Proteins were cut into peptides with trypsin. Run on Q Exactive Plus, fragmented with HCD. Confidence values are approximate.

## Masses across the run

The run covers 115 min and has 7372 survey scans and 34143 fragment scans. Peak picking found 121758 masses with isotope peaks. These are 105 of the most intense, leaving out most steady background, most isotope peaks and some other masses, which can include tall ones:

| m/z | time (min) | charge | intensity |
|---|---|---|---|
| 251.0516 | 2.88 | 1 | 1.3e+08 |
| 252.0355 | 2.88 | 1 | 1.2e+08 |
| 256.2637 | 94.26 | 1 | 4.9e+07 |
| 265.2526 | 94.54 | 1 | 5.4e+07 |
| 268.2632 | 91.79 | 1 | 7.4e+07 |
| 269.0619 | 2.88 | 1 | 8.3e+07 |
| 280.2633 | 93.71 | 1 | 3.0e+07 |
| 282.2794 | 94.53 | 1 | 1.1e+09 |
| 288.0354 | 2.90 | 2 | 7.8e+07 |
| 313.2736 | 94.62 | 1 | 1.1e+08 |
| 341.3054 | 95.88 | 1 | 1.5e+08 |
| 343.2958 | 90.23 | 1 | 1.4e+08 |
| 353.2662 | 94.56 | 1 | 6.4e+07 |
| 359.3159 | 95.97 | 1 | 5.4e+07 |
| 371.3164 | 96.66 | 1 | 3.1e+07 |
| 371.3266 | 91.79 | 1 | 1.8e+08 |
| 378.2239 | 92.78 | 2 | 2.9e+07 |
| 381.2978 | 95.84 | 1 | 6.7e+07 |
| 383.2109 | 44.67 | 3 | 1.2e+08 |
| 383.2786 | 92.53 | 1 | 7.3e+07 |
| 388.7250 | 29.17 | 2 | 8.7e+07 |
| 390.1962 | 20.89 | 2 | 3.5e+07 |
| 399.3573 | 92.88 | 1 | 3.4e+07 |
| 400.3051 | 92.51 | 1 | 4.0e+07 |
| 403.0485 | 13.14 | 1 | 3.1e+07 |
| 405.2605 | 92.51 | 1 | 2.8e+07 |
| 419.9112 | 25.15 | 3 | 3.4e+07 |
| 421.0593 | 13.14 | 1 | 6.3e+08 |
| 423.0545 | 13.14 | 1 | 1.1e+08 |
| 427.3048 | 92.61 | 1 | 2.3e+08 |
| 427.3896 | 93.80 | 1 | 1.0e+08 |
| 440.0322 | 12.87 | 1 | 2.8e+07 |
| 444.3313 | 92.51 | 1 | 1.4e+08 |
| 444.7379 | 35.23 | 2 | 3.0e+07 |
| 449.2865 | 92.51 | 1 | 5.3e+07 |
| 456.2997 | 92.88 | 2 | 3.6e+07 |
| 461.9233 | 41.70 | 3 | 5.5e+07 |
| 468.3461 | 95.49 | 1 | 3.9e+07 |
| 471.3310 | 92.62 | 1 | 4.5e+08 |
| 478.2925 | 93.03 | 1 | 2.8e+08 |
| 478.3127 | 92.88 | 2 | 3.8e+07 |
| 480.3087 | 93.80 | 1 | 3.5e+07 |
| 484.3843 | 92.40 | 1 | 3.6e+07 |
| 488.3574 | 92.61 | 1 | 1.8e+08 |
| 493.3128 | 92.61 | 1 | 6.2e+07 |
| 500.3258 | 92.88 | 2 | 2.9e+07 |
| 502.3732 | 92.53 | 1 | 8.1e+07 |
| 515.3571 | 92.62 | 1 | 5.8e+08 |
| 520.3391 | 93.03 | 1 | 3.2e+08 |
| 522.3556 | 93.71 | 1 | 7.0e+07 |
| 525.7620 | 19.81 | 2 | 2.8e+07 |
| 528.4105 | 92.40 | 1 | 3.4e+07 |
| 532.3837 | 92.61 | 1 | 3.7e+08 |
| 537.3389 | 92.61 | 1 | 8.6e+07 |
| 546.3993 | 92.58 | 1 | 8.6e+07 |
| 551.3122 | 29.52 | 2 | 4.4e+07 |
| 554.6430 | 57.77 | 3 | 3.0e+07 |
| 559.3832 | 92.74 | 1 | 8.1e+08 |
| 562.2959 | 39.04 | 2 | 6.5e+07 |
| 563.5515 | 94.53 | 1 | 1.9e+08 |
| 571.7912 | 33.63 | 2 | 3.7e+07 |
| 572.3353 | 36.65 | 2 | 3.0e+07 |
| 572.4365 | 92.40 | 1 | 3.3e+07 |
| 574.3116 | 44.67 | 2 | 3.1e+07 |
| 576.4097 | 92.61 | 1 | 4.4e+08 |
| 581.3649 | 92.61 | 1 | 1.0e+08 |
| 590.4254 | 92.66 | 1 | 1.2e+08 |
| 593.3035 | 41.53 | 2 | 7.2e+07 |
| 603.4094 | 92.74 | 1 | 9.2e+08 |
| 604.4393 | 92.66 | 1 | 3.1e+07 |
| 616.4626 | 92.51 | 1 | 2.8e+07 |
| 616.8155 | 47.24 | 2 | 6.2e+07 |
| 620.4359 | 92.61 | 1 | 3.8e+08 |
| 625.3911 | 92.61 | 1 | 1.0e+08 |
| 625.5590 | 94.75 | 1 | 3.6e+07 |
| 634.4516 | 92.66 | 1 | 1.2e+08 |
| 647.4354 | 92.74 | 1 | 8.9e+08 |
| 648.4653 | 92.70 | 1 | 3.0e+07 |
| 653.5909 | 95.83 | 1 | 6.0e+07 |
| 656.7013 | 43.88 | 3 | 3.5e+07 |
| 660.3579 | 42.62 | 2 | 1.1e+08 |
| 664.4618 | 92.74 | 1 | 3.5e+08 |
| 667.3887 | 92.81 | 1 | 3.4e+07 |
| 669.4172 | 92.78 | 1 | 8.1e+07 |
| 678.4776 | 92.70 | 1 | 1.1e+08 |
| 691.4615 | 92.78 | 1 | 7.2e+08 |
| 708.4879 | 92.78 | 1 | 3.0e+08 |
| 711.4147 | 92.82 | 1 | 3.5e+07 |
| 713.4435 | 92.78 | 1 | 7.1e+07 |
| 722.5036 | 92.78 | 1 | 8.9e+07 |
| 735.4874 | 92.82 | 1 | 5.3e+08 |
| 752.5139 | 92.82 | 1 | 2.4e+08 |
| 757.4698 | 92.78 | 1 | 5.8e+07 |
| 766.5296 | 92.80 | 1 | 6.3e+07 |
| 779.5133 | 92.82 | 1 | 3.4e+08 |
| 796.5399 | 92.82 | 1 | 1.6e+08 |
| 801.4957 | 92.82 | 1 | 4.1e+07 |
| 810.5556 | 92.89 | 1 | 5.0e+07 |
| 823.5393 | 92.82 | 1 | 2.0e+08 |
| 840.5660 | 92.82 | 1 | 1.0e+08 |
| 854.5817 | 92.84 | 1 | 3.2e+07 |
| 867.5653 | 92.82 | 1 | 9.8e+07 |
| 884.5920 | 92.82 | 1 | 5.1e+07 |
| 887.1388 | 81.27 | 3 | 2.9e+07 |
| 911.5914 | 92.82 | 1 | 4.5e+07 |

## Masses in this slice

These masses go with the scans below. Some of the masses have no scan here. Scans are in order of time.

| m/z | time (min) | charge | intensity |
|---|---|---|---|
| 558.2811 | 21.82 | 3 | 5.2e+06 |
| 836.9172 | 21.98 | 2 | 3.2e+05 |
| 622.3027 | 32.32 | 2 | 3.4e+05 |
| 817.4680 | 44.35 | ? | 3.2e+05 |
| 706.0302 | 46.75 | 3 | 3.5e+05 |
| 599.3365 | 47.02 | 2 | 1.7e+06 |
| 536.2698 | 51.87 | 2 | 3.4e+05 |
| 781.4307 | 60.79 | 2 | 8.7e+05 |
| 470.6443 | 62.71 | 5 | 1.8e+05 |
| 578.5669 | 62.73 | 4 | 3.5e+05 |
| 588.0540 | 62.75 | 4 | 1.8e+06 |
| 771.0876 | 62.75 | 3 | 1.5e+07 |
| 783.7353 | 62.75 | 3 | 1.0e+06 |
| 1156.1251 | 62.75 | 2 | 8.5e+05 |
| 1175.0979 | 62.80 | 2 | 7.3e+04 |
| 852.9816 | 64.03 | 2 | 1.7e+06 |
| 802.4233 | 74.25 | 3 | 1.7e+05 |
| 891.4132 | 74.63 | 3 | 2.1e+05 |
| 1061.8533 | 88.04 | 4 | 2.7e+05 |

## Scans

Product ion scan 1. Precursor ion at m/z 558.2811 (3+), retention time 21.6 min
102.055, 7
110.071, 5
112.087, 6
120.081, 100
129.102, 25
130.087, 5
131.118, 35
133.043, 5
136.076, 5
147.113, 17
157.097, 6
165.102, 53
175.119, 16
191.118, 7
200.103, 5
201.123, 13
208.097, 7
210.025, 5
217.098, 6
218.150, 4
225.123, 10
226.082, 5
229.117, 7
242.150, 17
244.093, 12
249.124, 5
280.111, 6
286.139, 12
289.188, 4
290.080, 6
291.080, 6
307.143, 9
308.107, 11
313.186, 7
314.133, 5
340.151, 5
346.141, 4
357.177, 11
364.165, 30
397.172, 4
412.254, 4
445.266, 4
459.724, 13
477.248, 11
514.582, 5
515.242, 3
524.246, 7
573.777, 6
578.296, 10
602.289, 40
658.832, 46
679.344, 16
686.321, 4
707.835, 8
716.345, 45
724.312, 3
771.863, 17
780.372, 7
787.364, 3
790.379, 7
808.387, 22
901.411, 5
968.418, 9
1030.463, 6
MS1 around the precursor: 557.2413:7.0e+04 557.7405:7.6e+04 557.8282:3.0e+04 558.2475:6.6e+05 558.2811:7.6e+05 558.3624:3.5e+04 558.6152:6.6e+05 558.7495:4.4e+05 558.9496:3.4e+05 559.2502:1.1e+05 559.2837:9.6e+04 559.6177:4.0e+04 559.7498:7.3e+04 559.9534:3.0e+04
Proposed peptide: LQDIGVENTED(me)NRR
Assignment confidence: 0.60
Other candidates: LQDIGVENTE(me)DNRR 0.25
The doubt is over which residue is modified.
Annotated peaks for the first candidate:
102.055  imm(E)
112.087  imm(R-17)
175.119  y1
225.123  b2-17
242.150  b2
286.139  DIG internal
340.151  b3-17
357.177  b3
445.266  y3
459.724  y7^2
515.242  y8-18^2
524.246  y8^2
573.777  y9^2
602.289  y10^2
658.832  y11^2
686.321  y5-17
707.835  y12-17^2
716.345  y12^2
771.863  y13-17^2
780.372  y13^2
787.364  y6-17
901.411  y7-17
1030.463  y8-17

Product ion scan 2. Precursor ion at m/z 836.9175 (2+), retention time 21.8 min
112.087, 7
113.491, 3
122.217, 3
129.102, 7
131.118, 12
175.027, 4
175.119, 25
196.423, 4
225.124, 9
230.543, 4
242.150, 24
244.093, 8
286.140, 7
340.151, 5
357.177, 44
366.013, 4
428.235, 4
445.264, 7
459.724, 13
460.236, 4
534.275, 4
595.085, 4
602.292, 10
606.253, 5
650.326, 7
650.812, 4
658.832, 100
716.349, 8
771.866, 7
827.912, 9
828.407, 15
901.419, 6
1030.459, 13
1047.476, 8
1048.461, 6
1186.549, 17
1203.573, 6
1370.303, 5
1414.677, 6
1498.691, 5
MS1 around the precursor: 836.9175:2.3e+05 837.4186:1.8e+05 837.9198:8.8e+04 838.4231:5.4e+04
Proposed peptide: LQDIGVENTED(me)NRR
Assignment confidence: 0.25
Other candidates: LQDIGVENTE(me)DNRR 0.10
The doubt is over which residue is modified.
Annotated peaks for the first candidate:
112.087  imm(R-17)
175.119  y1
225.124  b2-17
242.150  b2
244.093  QD internal
286.140  DIG internal
340.151  b3-17
357.177  b3
428.235  y3-17
445.264  y3
459.724  y7^2
602.292  y10^2
658.832  y11^2
716.349  y12^2
771.866  y13-17^2
827.912  p-18^2
828.407  p-17^2
901.419  y7-17
1030.459  y8-17
1047.476  y8
1186.549  y10-17
1203.573  y10

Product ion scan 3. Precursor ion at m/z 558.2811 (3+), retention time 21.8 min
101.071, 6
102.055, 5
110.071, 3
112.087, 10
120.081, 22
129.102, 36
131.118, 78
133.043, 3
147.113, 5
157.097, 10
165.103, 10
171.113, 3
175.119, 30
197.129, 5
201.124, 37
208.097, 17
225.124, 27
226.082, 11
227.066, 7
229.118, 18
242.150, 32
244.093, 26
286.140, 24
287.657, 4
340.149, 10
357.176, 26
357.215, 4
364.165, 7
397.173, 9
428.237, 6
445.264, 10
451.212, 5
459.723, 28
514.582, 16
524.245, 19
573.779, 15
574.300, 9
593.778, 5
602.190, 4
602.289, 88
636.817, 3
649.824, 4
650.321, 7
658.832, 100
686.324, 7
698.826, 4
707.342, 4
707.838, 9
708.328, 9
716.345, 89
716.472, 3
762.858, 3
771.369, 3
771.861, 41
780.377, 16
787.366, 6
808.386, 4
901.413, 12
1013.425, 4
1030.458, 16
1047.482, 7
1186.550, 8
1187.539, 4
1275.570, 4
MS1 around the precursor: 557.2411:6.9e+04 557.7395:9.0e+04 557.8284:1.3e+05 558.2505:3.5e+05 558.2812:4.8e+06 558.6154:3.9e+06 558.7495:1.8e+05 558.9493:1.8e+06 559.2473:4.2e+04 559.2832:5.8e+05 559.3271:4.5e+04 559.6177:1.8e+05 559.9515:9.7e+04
Proposed peptide: none found

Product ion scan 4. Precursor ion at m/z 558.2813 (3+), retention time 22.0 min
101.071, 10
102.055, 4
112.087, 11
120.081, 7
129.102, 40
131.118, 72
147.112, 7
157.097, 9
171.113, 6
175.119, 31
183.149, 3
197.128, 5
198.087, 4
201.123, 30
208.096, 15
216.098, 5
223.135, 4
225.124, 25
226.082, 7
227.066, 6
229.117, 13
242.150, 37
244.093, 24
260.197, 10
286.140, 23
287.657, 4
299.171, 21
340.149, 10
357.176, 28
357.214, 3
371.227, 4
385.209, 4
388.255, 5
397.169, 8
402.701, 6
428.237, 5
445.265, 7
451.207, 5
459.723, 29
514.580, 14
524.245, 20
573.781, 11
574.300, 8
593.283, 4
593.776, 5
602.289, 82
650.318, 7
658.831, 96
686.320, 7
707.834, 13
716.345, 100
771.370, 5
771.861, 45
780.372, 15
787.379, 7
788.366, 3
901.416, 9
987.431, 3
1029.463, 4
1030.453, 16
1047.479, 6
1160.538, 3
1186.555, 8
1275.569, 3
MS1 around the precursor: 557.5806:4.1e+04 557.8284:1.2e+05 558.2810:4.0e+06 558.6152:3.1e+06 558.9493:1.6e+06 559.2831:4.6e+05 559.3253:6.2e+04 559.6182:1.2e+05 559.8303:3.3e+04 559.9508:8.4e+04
Proposed peptide: no confident match

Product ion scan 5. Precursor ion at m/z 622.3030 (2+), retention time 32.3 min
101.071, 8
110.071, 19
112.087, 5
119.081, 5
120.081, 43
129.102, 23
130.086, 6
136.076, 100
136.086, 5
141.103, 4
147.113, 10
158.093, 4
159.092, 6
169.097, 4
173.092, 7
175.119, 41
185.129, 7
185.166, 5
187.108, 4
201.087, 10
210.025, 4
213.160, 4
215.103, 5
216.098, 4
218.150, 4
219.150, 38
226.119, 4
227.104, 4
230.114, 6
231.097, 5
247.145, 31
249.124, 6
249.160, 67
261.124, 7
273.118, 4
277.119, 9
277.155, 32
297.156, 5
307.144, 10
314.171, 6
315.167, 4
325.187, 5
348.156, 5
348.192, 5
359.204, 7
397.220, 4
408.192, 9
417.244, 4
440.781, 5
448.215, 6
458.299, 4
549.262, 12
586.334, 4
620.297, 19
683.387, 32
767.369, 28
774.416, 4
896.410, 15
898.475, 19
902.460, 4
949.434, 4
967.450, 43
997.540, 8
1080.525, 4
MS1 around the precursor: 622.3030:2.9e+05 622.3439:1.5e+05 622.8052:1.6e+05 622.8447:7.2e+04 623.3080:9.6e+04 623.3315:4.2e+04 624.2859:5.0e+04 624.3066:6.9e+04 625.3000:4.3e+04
Proposed peptide: no confident match

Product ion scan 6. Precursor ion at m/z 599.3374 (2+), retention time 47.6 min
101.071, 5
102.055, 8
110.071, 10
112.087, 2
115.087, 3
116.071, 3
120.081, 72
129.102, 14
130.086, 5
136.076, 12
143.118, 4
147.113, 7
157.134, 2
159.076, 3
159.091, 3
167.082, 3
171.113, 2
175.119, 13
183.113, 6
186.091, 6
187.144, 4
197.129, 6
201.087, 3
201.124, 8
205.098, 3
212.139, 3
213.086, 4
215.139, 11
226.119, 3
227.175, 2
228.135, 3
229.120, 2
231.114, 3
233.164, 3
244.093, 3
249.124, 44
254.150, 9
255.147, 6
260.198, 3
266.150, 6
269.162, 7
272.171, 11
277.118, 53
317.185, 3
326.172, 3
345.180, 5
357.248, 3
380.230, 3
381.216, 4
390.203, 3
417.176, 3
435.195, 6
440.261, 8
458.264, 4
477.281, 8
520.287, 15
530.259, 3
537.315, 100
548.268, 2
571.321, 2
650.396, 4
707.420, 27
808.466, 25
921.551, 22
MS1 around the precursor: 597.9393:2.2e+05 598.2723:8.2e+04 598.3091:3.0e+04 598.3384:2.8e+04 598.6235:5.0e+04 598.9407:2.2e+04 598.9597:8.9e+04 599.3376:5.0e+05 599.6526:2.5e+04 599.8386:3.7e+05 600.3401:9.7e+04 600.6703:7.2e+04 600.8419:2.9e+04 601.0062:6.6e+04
Proposed peptide: FELSAIPPAPR
Assignment confidence: 0.99
Annotated peaks:
102.055  imm(E)
112.087  imm(R-17)
120.081  imm(F)
159.076  SA internal
175.119  y1
183.113  LS-18 internal
201.124  LS internal
249.124  a2
255.147  y2-17
266.150  PPA internal
269.162  y5^2
272.171  y2
277.118  b2
390.203  b3
440.261  y4
520.287  y5-17
530.259  b5-18
537.315  y5
548.268  b5
650.396  y6
808.466  y8
921.551  y9

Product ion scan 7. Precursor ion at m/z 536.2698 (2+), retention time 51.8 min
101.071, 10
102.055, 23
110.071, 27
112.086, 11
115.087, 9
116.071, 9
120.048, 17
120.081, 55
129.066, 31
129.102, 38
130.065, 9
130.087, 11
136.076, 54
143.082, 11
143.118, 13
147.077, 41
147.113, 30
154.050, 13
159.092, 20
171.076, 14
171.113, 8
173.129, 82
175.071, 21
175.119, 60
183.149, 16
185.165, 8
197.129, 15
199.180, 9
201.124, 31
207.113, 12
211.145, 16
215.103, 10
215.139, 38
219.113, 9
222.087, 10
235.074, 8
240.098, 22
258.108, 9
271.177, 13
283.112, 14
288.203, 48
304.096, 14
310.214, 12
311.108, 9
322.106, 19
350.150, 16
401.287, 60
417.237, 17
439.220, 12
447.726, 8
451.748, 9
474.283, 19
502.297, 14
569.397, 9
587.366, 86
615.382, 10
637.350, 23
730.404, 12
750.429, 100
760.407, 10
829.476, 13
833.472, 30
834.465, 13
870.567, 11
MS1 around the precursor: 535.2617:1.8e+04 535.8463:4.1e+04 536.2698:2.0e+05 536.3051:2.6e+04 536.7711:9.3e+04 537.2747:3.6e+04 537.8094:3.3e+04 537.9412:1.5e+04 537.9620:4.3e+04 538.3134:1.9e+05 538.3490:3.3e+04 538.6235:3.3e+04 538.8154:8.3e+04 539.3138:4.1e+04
Proposed peptide: SSM(ox)YWLR(me)V
Assignment confidence: 0.90
Annotated peaks:
136.076  imm(Y)
147.077  a2
159.092  imm(W)
175.071  b2
258.108  b3-64
271.177  y2-17
288.203  y2
304.096  b3-18
322.106  b3
401.287  y3
587.366  y4
750.429  y5
833.472  y6-64

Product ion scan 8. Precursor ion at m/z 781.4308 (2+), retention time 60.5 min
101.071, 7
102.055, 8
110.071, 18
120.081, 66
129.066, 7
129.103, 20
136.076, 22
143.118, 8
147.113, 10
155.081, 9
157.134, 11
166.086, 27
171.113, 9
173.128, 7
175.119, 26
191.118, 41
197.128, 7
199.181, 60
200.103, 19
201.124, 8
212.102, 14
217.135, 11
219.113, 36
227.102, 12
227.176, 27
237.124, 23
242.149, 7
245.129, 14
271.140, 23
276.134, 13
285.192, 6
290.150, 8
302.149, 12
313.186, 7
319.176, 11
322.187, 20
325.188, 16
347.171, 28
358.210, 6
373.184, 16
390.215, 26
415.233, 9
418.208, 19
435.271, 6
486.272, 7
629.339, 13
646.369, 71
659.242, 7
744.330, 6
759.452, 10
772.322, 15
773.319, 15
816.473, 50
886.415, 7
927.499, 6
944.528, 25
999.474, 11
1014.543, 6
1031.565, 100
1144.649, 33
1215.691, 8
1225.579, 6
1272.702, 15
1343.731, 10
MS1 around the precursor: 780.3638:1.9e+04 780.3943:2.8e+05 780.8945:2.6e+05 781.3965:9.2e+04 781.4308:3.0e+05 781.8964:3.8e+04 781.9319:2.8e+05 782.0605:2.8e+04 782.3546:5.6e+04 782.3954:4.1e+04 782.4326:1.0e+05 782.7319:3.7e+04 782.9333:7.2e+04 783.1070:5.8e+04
Proposed peptide: AFAGAISK(me)GLPNM(ox)VR
Assignment confidence: 0.75
Other candidates: AFAGAISK(me)GLP(ox)NMVR 0.05
The doubt is over which residue is modified.
Annotated peaks for the first candidate:
120.081  imm(F)
175.119  y1
191.118  a2
200.103  AGA internal
219.113  b2
242.149  GAI internal
276.134  FAG internal
290.150  b3
313.186  AGAI internal
319.176  a4
325.188  LPN internal
347.171  b4
390.215  a5
418.208  b5
927.499  y8-17
944.528  y8
1014.543  y9-17
1031.565  y9
1144.649  y10
1215.691  y11
1272.702  y12
1343.731  y13

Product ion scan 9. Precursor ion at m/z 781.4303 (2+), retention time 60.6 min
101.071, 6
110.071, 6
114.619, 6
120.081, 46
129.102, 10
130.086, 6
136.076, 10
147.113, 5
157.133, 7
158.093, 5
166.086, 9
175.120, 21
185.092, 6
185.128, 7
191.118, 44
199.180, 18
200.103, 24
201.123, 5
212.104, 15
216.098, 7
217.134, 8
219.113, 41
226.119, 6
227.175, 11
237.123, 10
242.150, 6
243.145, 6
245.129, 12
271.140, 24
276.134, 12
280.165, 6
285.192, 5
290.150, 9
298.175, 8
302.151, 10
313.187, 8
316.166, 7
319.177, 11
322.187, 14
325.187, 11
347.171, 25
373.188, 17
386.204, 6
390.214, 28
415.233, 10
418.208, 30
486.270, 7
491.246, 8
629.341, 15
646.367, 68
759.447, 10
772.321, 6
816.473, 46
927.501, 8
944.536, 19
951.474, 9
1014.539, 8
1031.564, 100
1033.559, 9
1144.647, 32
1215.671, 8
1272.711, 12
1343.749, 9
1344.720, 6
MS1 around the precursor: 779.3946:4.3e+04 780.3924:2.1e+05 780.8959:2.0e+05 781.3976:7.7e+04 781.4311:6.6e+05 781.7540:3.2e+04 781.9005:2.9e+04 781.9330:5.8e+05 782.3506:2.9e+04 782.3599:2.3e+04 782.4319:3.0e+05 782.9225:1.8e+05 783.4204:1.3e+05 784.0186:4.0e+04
Proposed peptide: AFAGAISK(me)GLPNM(ox)VR
Assignment confidence: 0.75
Other candidates: AFAGAISK(me)GLP(ox)NMVR 0.10
The doubt is over which residue is modified.
Annotated peaks for the first candidate:
120.081  imm(F)
157.133  AI-28 internal
158.093  y1-17
175.120  y1
185.128  AI internal
191.118  a2
200.103  AGA internal
201.123  IS internal
212.104  PN internal
219.113  b2
242.150  GAI internal
276.134  FAG internal
290.150  b3
313.187  AGAI internal
319.177  a4
325.187  LPN internal
347.171  b4
390.214  a5
418.208  b5
927.501  y8-17
944.536  y8
1014.539  y9-17
1031.564  y9
1144.647  y10
1272.711  y12
1343.749  y13

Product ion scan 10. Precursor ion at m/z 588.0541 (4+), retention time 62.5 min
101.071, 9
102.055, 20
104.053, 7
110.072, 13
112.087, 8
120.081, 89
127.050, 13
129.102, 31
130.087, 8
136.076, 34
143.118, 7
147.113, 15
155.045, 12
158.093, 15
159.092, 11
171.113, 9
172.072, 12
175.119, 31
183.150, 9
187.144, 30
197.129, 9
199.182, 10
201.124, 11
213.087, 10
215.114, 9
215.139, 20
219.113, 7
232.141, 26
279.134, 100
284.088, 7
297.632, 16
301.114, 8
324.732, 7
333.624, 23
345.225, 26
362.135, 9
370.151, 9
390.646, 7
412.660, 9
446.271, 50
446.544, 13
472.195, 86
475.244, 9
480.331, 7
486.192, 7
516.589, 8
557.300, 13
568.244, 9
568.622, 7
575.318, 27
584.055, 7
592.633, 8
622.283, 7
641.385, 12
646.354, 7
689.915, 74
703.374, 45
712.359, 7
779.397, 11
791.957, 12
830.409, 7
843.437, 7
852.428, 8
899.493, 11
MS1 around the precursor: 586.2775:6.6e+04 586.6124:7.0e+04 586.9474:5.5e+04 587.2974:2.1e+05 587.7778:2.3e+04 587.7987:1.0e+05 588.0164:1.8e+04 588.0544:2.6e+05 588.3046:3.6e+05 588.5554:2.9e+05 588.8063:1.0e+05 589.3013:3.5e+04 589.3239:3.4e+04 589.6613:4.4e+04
Proposed peptide: GNEVLDTGFPIRIPVGAETLGR and a calcium ion in place of two protons (+37.947 Da), position not fixed by the fragments
Assignment confidence: 0.90
Annotated peaks:
102.055  imm(E)
112.087  imm(R-17)
120.081  imm(F)
143.118  LG-28 internal
155.045  b2-17
158.093  y1-17
171.113  LG internal
172.072  b2
175.119  y1
187.144  TL-28 internal
197.129  PV internal
215.114  y2-17
215.139  TL internal
232.141  y2
284.088  b3-17
301.114  b3
345.225  y3
446.271  y4
480.331  PIRI internal
557.300  y5-18
575.318  y5
641.385  y12^2
646.354  y6
689.915  y13^2
703.374  y7
791.957  y15^2
852.428  b16^2
899.493  y9

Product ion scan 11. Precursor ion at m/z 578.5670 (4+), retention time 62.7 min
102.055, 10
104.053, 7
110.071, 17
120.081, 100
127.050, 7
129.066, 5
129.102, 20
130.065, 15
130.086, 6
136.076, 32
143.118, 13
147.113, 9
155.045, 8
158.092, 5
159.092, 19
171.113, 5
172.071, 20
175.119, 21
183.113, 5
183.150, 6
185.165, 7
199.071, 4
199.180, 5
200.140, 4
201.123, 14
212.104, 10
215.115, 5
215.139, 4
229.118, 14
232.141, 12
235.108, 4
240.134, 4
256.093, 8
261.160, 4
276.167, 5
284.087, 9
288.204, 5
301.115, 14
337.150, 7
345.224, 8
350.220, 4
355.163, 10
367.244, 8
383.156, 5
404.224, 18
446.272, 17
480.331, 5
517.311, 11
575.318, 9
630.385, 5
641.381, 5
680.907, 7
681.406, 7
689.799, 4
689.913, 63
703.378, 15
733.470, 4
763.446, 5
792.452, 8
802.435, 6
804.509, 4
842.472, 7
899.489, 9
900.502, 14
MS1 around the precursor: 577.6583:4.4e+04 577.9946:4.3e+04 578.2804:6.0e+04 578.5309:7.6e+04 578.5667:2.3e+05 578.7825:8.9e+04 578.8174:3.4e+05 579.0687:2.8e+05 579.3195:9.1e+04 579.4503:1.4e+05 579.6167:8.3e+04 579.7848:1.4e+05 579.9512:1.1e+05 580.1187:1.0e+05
Relative to scan 10, the neutral mass is about 37.95 Da lighter. Recurring here: that scan's y2, y3, y4, y5, y7, y9, y12^2 and y13^2.
Proposed peptide: GNEVLDTGFPIRIPVGAETLGR
Assignment confidence: 0.99
Annotated peaks:
102.055  imm(E)
120.081  imm(F)
129.066  GA internal
143.118  LG-28 internal
155.045  b2-17
158.092  y1-17
171.113  LG internal
172.071  b2
175.119  y1
201.123  EV-28 internal
215.115  y2-17
215.139  TL internal
229.118  EV internal
232.141  y2
284.087  b3-17
301.115  b3
345.224  y3
367.244  PIR internal
383.156  b4-17
446.272  y4
480.331  PIRI internal
575.318  y5
641.381  y12^2
680.907  y13-18^2
681.406  y13-17^2
689.913  y13^2
703.378  y7
763.446  y14^2
802.435  y8
842.472  y16^2
899.489  y9

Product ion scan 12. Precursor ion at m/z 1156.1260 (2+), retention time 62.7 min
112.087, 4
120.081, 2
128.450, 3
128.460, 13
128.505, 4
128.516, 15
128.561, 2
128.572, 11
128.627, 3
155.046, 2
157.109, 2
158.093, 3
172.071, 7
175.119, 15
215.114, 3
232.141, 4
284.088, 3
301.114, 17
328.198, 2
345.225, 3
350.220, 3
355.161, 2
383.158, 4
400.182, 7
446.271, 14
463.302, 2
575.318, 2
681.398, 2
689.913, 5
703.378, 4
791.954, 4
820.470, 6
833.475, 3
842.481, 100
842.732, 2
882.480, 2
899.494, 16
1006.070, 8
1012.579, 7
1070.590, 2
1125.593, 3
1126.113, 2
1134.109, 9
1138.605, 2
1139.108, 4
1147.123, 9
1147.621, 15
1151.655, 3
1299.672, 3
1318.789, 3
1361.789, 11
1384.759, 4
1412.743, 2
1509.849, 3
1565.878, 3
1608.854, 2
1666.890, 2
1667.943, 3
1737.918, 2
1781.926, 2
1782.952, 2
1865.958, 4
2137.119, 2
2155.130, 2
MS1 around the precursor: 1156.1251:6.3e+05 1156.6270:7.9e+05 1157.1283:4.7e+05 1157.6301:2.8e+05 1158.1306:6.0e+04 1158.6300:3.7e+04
The same neutral mass as scan 11, at another charge and at about the same time. Recurring here: scan 11's y2, y3, y4, y5, y7, y9, y13^2 and y16^2.
Proposed peptide: GNEVLDTGFPIRIPVGAETLGR
Assignment confidence: 0.99
Annotated peaks:
112.087  imm(R-17)
120.081  imm(F)
155.046  b2-17
157.109  y1-18
158.093  y1-17
172.071  b2
175.119  y1
215.114  y2-17
232.141  y2
284.088  b3-17
301.114  b3
328.198  y3-17
345.225  y3
383.158  b4-17
400.182  b4
446.271  y4
575.318  y5
681.398  y13-17^2
689.913  y13^2
703.378  y7
791.954  y15^2
833.475  y16-18^2
842.481  y16^2
899.494  y9
1006.070  y19^2
1012.579  y10
1070.590  y20^2
1147.123  p-18^2
1147.621  p-17^2
1151.655  y11-17
1299.672  b12
1361.789  y13-17
1384.759  a13
1412.743  b13
1565.878  y15-17
1608.854  b15
1865.958  b18
2137.119  b21

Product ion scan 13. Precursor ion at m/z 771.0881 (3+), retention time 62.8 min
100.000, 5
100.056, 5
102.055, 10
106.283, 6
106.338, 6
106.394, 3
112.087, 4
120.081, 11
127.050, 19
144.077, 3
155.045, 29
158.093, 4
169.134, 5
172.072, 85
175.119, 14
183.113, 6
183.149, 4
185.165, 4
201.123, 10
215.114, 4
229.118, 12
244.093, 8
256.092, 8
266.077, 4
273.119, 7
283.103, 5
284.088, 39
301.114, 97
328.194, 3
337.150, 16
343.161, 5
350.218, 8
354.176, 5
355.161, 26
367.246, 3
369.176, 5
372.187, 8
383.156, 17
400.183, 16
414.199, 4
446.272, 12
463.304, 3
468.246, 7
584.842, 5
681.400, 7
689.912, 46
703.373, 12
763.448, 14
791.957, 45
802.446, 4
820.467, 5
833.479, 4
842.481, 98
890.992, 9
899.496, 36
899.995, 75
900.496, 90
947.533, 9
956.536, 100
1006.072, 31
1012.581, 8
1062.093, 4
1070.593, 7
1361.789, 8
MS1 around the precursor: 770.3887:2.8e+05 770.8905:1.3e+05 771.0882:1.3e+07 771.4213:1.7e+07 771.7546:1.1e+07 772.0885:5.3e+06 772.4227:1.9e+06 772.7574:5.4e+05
The same neutral mass as scan 11, at another charge and at about the same time. Recurring here: that scan's y1, y4, y7, y8, y9, y13^2, y14^2 and y16^2.
Proposed peptide: GNEVLDTGFPIRIPVGAETLGR
Assignment confidence: 0.99
Annotated peaks:
102.055  imm(E)
112.087  imm(R-17)
120.081  imm(F)
144.077  a2
155.045  b2-17
158.093  y1-17
172.072  b2
175.119  y1
201.123  EV-28 internal
215.114  y2-17
229.118  EV internal
244.093  NE internal
273.119  a3
283.103  b3-18
284.088  b3-17
301.114  b3
343.161  NEV internal
367.246  PIR internal
372.187  a4
383.156  b4-17
400.183  b4
446.272  y4
584.842  y11^2
681.400  y13-17^2
689.912  y13^2
703.373  y7
763.448  y14^2
791.957  y15^2
802.446  y8
833.479  y16-18^2
842.481  y16^2
890.992  y17-18^2
899.496  y9
899.995  y17^2
900.496  y17^2 13C
947.533  y18-18^2
956.536  y18^2
1006.072  y19^2
1012.581  y10
1070.593  y20^2
1361.789  y13-17

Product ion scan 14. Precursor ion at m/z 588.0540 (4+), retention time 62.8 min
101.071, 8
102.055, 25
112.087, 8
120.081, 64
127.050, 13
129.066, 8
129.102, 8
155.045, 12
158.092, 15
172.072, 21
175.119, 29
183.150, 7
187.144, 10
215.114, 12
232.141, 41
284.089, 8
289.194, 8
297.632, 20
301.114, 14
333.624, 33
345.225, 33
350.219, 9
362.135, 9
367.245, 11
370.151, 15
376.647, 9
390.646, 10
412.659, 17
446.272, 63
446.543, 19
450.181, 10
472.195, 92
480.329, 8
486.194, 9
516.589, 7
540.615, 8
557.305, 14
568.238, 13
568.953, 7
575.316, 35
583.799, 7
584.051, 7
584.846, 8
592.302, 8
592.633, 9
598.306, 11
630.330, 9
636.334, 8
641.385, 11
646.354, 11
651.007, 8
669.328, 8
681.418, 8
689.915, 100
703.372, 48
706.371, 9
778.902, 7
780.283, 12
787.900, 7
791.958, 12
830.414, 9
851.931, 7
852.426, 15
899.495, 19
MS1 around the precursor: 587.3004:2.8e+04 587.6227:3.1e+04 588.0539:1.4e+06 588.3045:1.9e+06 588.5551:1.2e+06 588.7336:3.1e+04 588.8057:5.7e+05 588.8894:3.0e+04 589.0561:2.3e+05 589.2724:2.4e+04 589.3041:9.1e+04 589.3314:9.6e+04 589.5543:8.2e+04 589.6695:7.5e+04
Same precursor as scan 10 and at about the same time. Shared peaks include scan 10's y4, y5, y6, y7, y9, y12^2, y13^2 and y15^2.
Proposed peptide: GNEVLDTGFPIRIPVGAETLGR with a calcium ion in place of two protons (+37.947 Da) (unlocalised)
Assignment confidence: 0.90
Annotated peaks:
101.071  GA-28 internal
102.055  imm(E)
112.087  imm(R-17)
120.081  imm(F)
129.066  GA internal
155.045  b2-17
158.092  y1-17
172.072  b2
175.119  y1
215.114  y2-17
232.141  y2
284.089  b3-17
301.114  b3
345.225  y3
367.245  PIR internal
446.272  y4
480.329  PIRI internal
557.305  y5-18
575.316  y5
583.799  p-17^4
584.051  p-17^4 13C
584.846  y11^2
641.385  y12^2
646.354  y6
689.915  y13^2
703.372  y7
791.958  y15^2
852.426  b16^2
899.495  y9

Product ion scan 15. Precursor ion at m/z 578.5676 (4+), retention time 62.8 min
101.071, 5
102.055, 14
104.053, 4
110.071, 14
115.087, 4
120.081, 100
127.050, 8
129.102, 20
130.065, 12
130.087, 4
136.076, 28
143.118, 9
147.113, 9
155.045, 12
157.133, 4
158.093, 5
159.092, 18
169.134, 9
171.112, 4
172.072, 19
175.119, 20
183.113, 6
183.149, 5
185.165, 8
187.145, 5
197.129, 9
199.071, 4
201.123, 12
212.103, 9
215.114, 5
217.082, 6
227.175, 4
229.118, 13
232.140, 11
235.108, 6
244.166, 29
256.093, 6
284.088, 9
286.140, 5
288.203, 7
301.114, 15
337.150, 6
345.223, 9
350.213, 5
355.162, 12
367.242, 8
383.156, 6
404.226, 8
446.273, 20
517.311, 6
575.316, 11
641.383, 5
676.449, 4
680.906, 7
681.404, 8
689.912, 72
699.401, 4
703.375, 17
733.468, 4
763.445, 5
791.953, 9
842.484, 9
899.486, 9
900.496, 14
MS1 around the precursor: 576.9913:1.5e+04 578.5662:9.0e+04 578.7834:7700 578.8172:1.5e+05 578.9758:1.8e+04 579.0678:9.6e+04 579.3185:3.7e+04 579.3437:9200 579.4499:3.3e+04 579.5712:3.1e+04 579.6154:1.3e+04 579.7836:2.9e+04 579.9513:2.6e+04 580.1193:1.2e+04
Same neutral mass as scan 13, in a different charge state and at about the same time. The peaks in common include scan 13's y1, y4, y7, y9, y13^2, y14^2, y15^2 and y16^2.
Proposed peptide: GNEVLDTGFPIRIPVGAETLGR
Assignment confidence: 0.99
Annotated peaks:
102.055  imm(E)
120.081  imm(F)
143.118  LG-28 internal
155.045  b2-17
158.093  y1-17
169.134  PV-28 internal
171.112  LG internal
172.072  b2
175.119  y1
197.129  PV internal
199.071  DT-18 internal
201.123  EV-28 internal
215.114  y2-17
217.082  DT internal
229.118  EV internal
232.140  y2
284.088  b3-17
301.114  b3
345.223  y3
367.242  PIR internal
383.156  b4-17
446.273  y4
575.316  y5
641.383  y12^2
676.449  PIRIPV internal
680.906  y13-18^2
681.404  y13-17^2
689.912  y13^2
703.375  y7
763.445  y14^2
791.953  y15^2
842.484  y16^2
899.486  y9

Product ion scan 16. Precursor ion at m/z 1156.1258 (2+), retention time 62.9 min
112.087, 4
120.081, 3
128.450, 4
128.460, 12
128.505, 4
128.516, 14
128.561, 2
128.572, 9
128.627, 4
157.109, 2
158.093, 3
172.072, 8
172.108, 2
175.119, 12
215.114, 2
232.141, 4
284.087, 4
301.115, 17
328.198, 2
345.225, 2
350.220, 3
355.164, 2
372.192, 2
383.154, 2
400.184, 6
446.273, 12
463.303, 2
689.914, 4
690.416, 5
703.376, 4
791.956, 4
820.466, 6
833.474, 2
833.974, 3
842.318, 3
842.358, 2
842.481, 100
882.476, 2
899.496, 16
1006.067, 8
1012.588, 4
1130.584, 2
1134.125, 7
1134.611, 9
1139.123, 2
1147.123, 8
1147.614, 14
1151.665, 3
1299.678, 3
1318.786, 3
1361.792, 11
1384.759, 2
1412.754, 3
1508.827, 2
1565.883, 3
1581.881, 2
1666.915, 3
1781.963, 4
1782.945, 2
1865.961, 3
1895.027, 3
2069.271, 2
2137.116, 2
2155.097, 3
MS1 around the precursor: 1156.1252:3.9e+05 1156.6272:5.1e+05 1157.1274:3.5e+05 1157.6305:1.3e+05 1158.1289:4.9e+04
Same precursor as scan 12 and at about the same time. Recurring here: scan 12's y4, y7, y9, y10, y13^2, y15^2, y16^2 and y19^2.
Proposed peptide: GNEVLDTGFPIRIPVGAETLGR
Assignment confidence: 0.99
Annotated peaks:
112.087  imm(R-17)
120.081  imm(F)
157.109  y1-18
158.093  y1-17
172.072  b2
175.119  y1
215.114  y2-17
232.141  y2
284.087  b3-17
301.115  b3
328.198  y3-17
345.225  y3
383.154  b4-17
400.184  b4
446.273  y4
689.914  y13^2
690.416  y13^2 13C
703.376  y7
791.956  y15^2
833.474  y16-18^2
833.974  y16-17^2
842.481  y16^2
882.476  y9-17
899.496  y9
1006.067  y19^2
1012.588  y10
1147.123  p-18^2
1147.614  p-17^2
1151.665  y11-17
1299.678  b12
1361.792  y13-17
1384.759  a13
1412.754  b13
1565.883  y15-17
1666.915  y16-17
1781.963  y17-17
1865.961  b18
1895.027  y18-17
2137.116  b21

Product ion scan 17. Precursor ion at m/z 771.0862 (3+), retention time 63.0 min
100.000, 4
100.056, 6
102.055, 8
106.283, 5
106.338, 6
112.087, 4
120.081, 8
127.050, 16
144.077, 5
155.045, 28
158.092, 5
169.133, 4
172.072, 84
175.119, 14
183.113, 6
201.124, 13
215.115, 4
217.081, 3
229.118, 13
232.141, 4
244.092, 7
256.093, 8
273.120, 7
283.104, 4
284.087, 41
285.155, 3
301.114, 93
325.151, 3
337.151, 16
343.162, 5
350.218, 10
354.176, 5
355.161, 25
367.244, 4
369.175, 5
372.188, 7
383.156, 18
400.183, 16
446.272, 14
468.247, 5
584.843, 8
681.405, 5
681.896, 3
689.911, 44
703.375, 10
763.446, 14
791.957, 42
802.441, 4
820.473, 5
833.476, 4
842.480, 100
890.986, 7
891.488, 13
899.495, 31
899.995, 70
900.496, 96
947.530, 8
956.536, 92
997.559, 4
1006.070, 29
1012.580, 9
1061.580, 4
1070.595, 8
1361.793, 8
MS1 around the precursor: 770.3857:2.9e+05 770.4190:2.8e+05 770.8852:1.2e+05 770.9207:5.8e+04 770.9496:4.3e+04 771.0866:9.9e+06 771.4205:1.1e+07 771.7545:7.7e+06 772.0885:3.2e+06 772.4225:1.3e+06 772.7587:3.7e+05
The same neutral mass as scan 16, in a different charge state and at about the same time. Recurring here: that scan's y4, y7, y9, y10, y13^2, y15^2, y16^2 and y19^2.
Proposed peptide: GNEVLDTGFPIRIPVGAETLGR
Assignment confidence: 0.99
Annotated peaks:
102.055  imm(E)
112.087  imm(R-17)
120.081  imm(F)
144.077  a2
155.045  b2-17
158.092  y1-17
172.072  b2
175.119  y1
201.124  EV-28 internal
215.115  y2-17
217.081  DT internal
229.118  EV internal
232.141  y2
244.092  NE internal
273.120  a3
283.104  b3-18
284.087  b3-17
301.114  b3
325.151  NEV-18 internal
343.162  NEV internal
367.244  PIR internal
372.188  a4
383.156  b4-17
400.183  b4
446.272  y4
584.843  y11^2
681.405  y13-17^2
689.911  y13^2
703.375  y7
763.446  y14^2
791.957  y15^2
802.441  y8
833.476  y16-18^2
842.480  y16^2
890.986  y17-18^2
891.488  y17-17^2
899.495  y9
899.995  y17^2
900.496  y17^2 13C
947.530  y18-18^2
956.536  y18^2
997.559  y19-17^2
1006.070  y19^2
1012.580  y10
1061.580  y20-18^2
1070.595  y20^2
1361.793  y13-17

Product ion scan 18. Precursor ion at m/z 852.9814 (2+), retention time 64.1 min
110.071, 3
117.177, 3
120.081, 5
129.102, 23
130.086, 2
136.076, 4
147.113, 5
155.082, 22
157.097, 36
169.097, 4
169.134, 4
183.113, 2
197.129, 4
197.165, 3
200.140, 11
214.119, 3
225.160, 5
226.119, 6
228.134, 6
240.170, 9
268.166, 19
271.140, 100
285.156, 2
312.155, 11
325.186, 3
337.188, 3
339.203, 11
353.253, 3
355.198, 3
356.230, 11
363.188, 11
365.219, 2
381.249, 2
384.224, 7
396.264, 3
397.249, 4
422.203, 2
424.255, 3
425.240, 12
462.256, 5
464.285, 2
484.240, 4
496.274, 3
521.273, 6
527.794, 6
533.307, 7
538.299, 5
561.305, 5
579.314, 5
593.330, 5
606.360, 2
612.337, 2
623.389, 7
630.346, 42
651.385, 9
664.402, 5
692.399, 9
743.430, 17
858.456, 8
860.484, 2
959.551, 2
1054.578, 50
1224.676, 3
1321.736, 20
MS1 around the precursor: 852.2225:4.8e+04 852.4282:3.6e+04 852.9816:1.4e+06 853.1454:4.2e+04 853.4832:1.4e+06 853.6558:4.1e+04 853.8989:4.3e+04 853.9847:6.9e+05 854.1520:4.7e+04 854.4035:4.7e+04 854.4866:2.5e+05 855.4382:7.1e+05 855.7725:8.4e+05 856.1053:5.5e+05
Proposed peptide: no reliable match

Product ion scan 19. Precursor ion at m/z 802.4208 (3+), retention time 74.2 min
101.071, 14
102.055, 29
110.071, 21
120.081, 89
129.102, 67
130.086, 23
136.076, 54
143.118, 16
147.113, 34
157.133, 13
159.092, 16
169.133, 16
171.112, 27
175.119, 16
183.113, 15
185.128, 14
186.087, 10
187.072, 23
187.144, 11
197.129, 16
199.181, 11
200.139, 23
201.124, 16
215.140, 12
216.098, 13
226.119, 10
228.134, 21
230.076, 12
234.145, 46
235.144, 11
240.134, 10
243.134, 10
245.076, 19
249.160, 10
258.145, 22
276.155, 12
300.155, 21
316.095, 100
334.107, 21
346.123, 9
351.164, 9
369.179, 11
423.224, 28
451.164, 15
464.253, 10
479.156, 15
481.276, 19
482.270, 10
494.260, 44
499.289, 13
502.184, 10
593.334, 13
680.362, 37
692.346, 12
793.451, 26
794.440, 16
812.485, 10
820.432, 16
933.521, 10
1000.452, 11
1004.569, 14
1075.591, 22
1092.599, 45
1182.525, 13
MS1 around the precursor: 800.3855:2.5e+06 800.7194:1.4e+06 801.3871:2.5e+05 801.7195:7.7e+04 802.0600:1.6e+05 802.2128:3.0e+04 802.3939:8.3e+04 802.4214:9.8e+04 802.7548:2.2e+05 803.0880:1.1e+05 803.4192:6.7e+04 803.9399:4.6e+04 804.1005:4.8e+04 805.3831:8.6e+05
Proposed peptide: QVASISANNDEAIGELISVAFEK
Assignment confidence: 0.90
Annotated peaks:
101.071  a1
102.055  imm(E)
120.081  imm(F)
129.102  y1-18
130.086  y1-17
147.113  y1
200.139  a2
228.134  b2
258.145  y2-18
276.155  y2
300.155  IGE internal
369.179  b4-17
423.224  y3
481.276  b5-18
482.270  b5-17
494.260  y4
499.289  b5
593.334  y5
680.362  y6
793.451  y7
1000.452  b10
1092.599  y10
1182.525  b12-18

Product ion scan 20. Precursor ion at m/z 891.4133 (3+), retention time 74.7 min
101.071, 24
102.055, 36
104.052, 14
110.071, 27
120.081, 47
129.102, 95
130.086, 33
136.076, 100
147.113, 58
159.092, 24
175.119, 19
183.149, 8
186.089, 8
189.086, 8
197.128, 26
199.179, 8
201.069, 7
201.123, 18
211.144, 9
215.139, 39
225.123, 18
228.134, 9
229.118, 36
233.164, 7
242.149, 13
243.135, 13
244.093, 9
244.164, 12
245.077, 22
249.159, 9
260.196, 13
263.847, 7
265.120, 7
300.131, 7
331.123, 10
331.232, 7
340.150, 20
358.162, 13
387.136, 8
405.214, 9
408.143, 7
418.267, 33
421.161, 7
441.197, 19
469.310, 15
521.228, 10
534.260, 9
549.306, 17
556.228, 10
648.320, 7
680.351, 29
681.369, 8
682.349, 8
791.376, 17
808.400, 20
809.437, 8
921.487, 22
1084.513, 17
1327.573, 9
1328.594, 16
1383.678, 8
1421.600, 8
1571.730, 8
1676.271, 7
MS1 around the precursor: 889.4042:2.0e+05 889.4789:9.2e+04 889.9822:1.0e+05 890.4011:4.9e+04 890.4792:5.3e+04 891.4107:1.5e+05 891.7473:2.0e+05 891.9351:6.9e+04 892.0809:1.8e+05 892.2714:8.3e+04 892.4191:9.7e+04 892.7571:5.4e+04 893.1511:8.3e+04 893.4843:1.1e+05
Proposed peptide: EIDTNMNGQVELDEYLQMMSAIK
Assignment confidence: 0.90
Annotated peaks:
101.071  imm(Q)
102.055  a1
104.052  imm(M)
129.102  y1-18
130.086  y1-17
136.076  imm(Y)
147.113  y1
186.089  GQ internal
201.123  y4-17^2
215.139  a2
225.123  b2-18
228.134  QV internal
229.118  ID internal
242.149  LQ internal
243.135  b2
245.077  DE internal
260.196  y2
300.131  NGQ internal
331.123  DTN internal
331.232  y3
340.150  b3-18
358.162  b3
405.214  YLQ internal
408.143  DEY internal
418.267  y4
441.197  b4-18
521.228  LDEY internal
534.260  y9-17^2
549.306  y5
556.228  b5-17
680.351  y6
791.376  y7-17
808.400  y7
921.487  y8
1327.573  b12-17

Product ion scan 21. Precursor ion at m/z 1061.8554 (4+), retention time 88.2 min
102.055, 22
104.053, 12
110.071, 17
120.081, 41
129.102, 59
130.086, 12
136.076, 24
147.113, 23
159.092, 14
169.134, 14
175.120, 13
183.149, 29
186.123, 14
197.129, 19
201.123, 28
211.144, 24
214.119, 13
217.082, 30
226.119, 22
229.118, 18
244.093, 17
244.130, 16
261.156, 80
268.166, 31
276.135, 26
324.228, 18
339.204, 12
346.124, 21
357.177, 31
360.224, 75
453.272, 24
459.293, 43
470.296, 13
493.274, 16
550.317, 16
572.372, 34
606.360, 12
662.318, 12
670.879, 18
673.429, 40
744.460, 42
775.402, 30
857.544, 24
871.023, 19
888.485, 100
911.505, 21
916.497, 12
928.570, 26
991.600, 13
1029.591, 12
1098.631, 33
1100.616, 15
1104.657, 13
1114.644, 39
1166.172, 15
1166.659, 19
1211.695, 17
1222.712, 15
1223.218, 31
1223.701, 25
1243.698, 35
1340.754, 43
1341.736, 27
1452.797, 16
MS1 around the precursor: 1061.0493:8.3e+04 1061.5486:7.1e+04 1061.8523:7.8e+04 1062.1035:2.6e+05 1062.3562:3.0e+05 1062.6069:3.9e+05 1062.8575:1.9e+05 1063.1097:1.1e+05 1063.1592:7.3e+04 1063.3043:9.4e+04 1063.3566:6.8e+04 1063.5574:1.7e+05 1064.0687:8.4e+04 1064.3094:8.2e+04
Proposed peptide: ISSMKDLLPILEPVAQSGKPLLIISEEVEGEALATLVVNK
Assignment confidence: 0.60
Other candidates: ISSMKDILPILEPVAQSGKPLLIISEEVEGEALATLVVNK 0.20; ISSMKDILPILEPVAQSGKPLLIISEEVEGEALATIVVNK 0.20
I/L variants: identical fragment masses.
Annotated peaks for the first candidate:
102.055  imm(E)
104.053  imm(M)
129.102  y1-18
130.086  y1-17
147.113  y1
169.134  PV-28 internal
183.149  LP-28 internal
186.123  GK internal
197.129  PV internal
201.123  b2
211.144  LP internal
214.119  VN internal
217.082  SE internal
229.118  DL internal
244.130  y2-17
261.156  y2
268.166  PVA internal
324.228  LLP internal
346.124  SEE internal
360.224  y3
453.272  PILE internal
459.293  y4
470.296  KDLL internal
493.274  b9^2
572.372  y5
606.360  b11^2
662.318  b6
670.879  b12^2
673.429  y6
744.460  y7
775.402  b7
857.544  y8
888.485  b8
928.570  y9
1098.631  b10
1100.616  b21-18^2
1114.644  y11
1166.172  b22^2
1211.695  b11
1222.712  b23^2
1223.218  b23^2 13C
1243.698  y12
1340.754  b12

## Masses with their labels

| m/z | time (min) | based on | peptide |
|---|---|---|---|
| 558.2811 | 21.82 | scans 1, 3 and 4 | LQDIGVENTED(me)NRR (site uncertain) |
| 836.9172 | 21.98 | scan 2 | LQDIGVENTED(me)NRR (only a guess) |
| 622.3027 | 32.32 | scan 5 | not assigned |
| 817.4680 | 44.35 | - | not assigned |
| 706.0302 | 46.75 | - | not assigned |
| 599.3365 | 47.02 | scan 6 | FELSAIPPAPR |
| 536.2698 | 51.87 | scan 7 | SSM(ox)YWLR(me)V |
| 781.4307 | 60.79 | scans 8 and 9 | AFAGAISK(me)GLPNM(ox)VR (uncertain) |
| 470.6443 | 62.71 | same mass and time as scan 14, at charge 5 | GNEVLDTGFPIRIPVGAETLGR + a calcium ion in place of two protons (+37.947 Da) (site open) |
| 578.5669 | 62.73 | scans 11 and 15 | GNEVLDTGFPIRIPVGAETLGR |
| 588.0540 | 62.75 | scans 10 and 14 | GNEVLDTGFPIRIPVGAETLGR with a calcium ion in place of two protons (+37.947 Da); the site is not settled |
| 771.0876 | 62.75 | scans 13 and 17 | GNEVLDTGFPIRIPVGAETLGR |
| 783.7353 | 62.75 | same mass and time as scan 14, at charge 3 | GNEVLDTGFPIRIPVGAETLGR with a calcium ion in place of two protons (+37.947 Da) (unlocalised) |
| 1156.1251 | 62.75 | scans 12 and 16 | GNEVLDTGFPIRIPVGAETLGR |
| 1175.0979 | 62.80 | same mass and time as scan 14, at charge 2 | GNEVLDTGFPIRIPVGAETLGR plus a calcium ion in place of two protons (+37.947 Da), site not determined |
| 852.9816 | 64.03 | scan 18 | not assigned |
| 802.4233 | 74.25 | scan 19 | QVASISANNDEAIGELISVAFEK |
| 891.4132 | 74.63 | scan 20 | EIDTNMNGQVELDEYLQMMSAIK |
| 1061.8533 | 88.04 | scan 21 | ISSMKDLLPILEPVAQSGKPLLIISEEVEGEALATLVVNK (I or L uncertain) |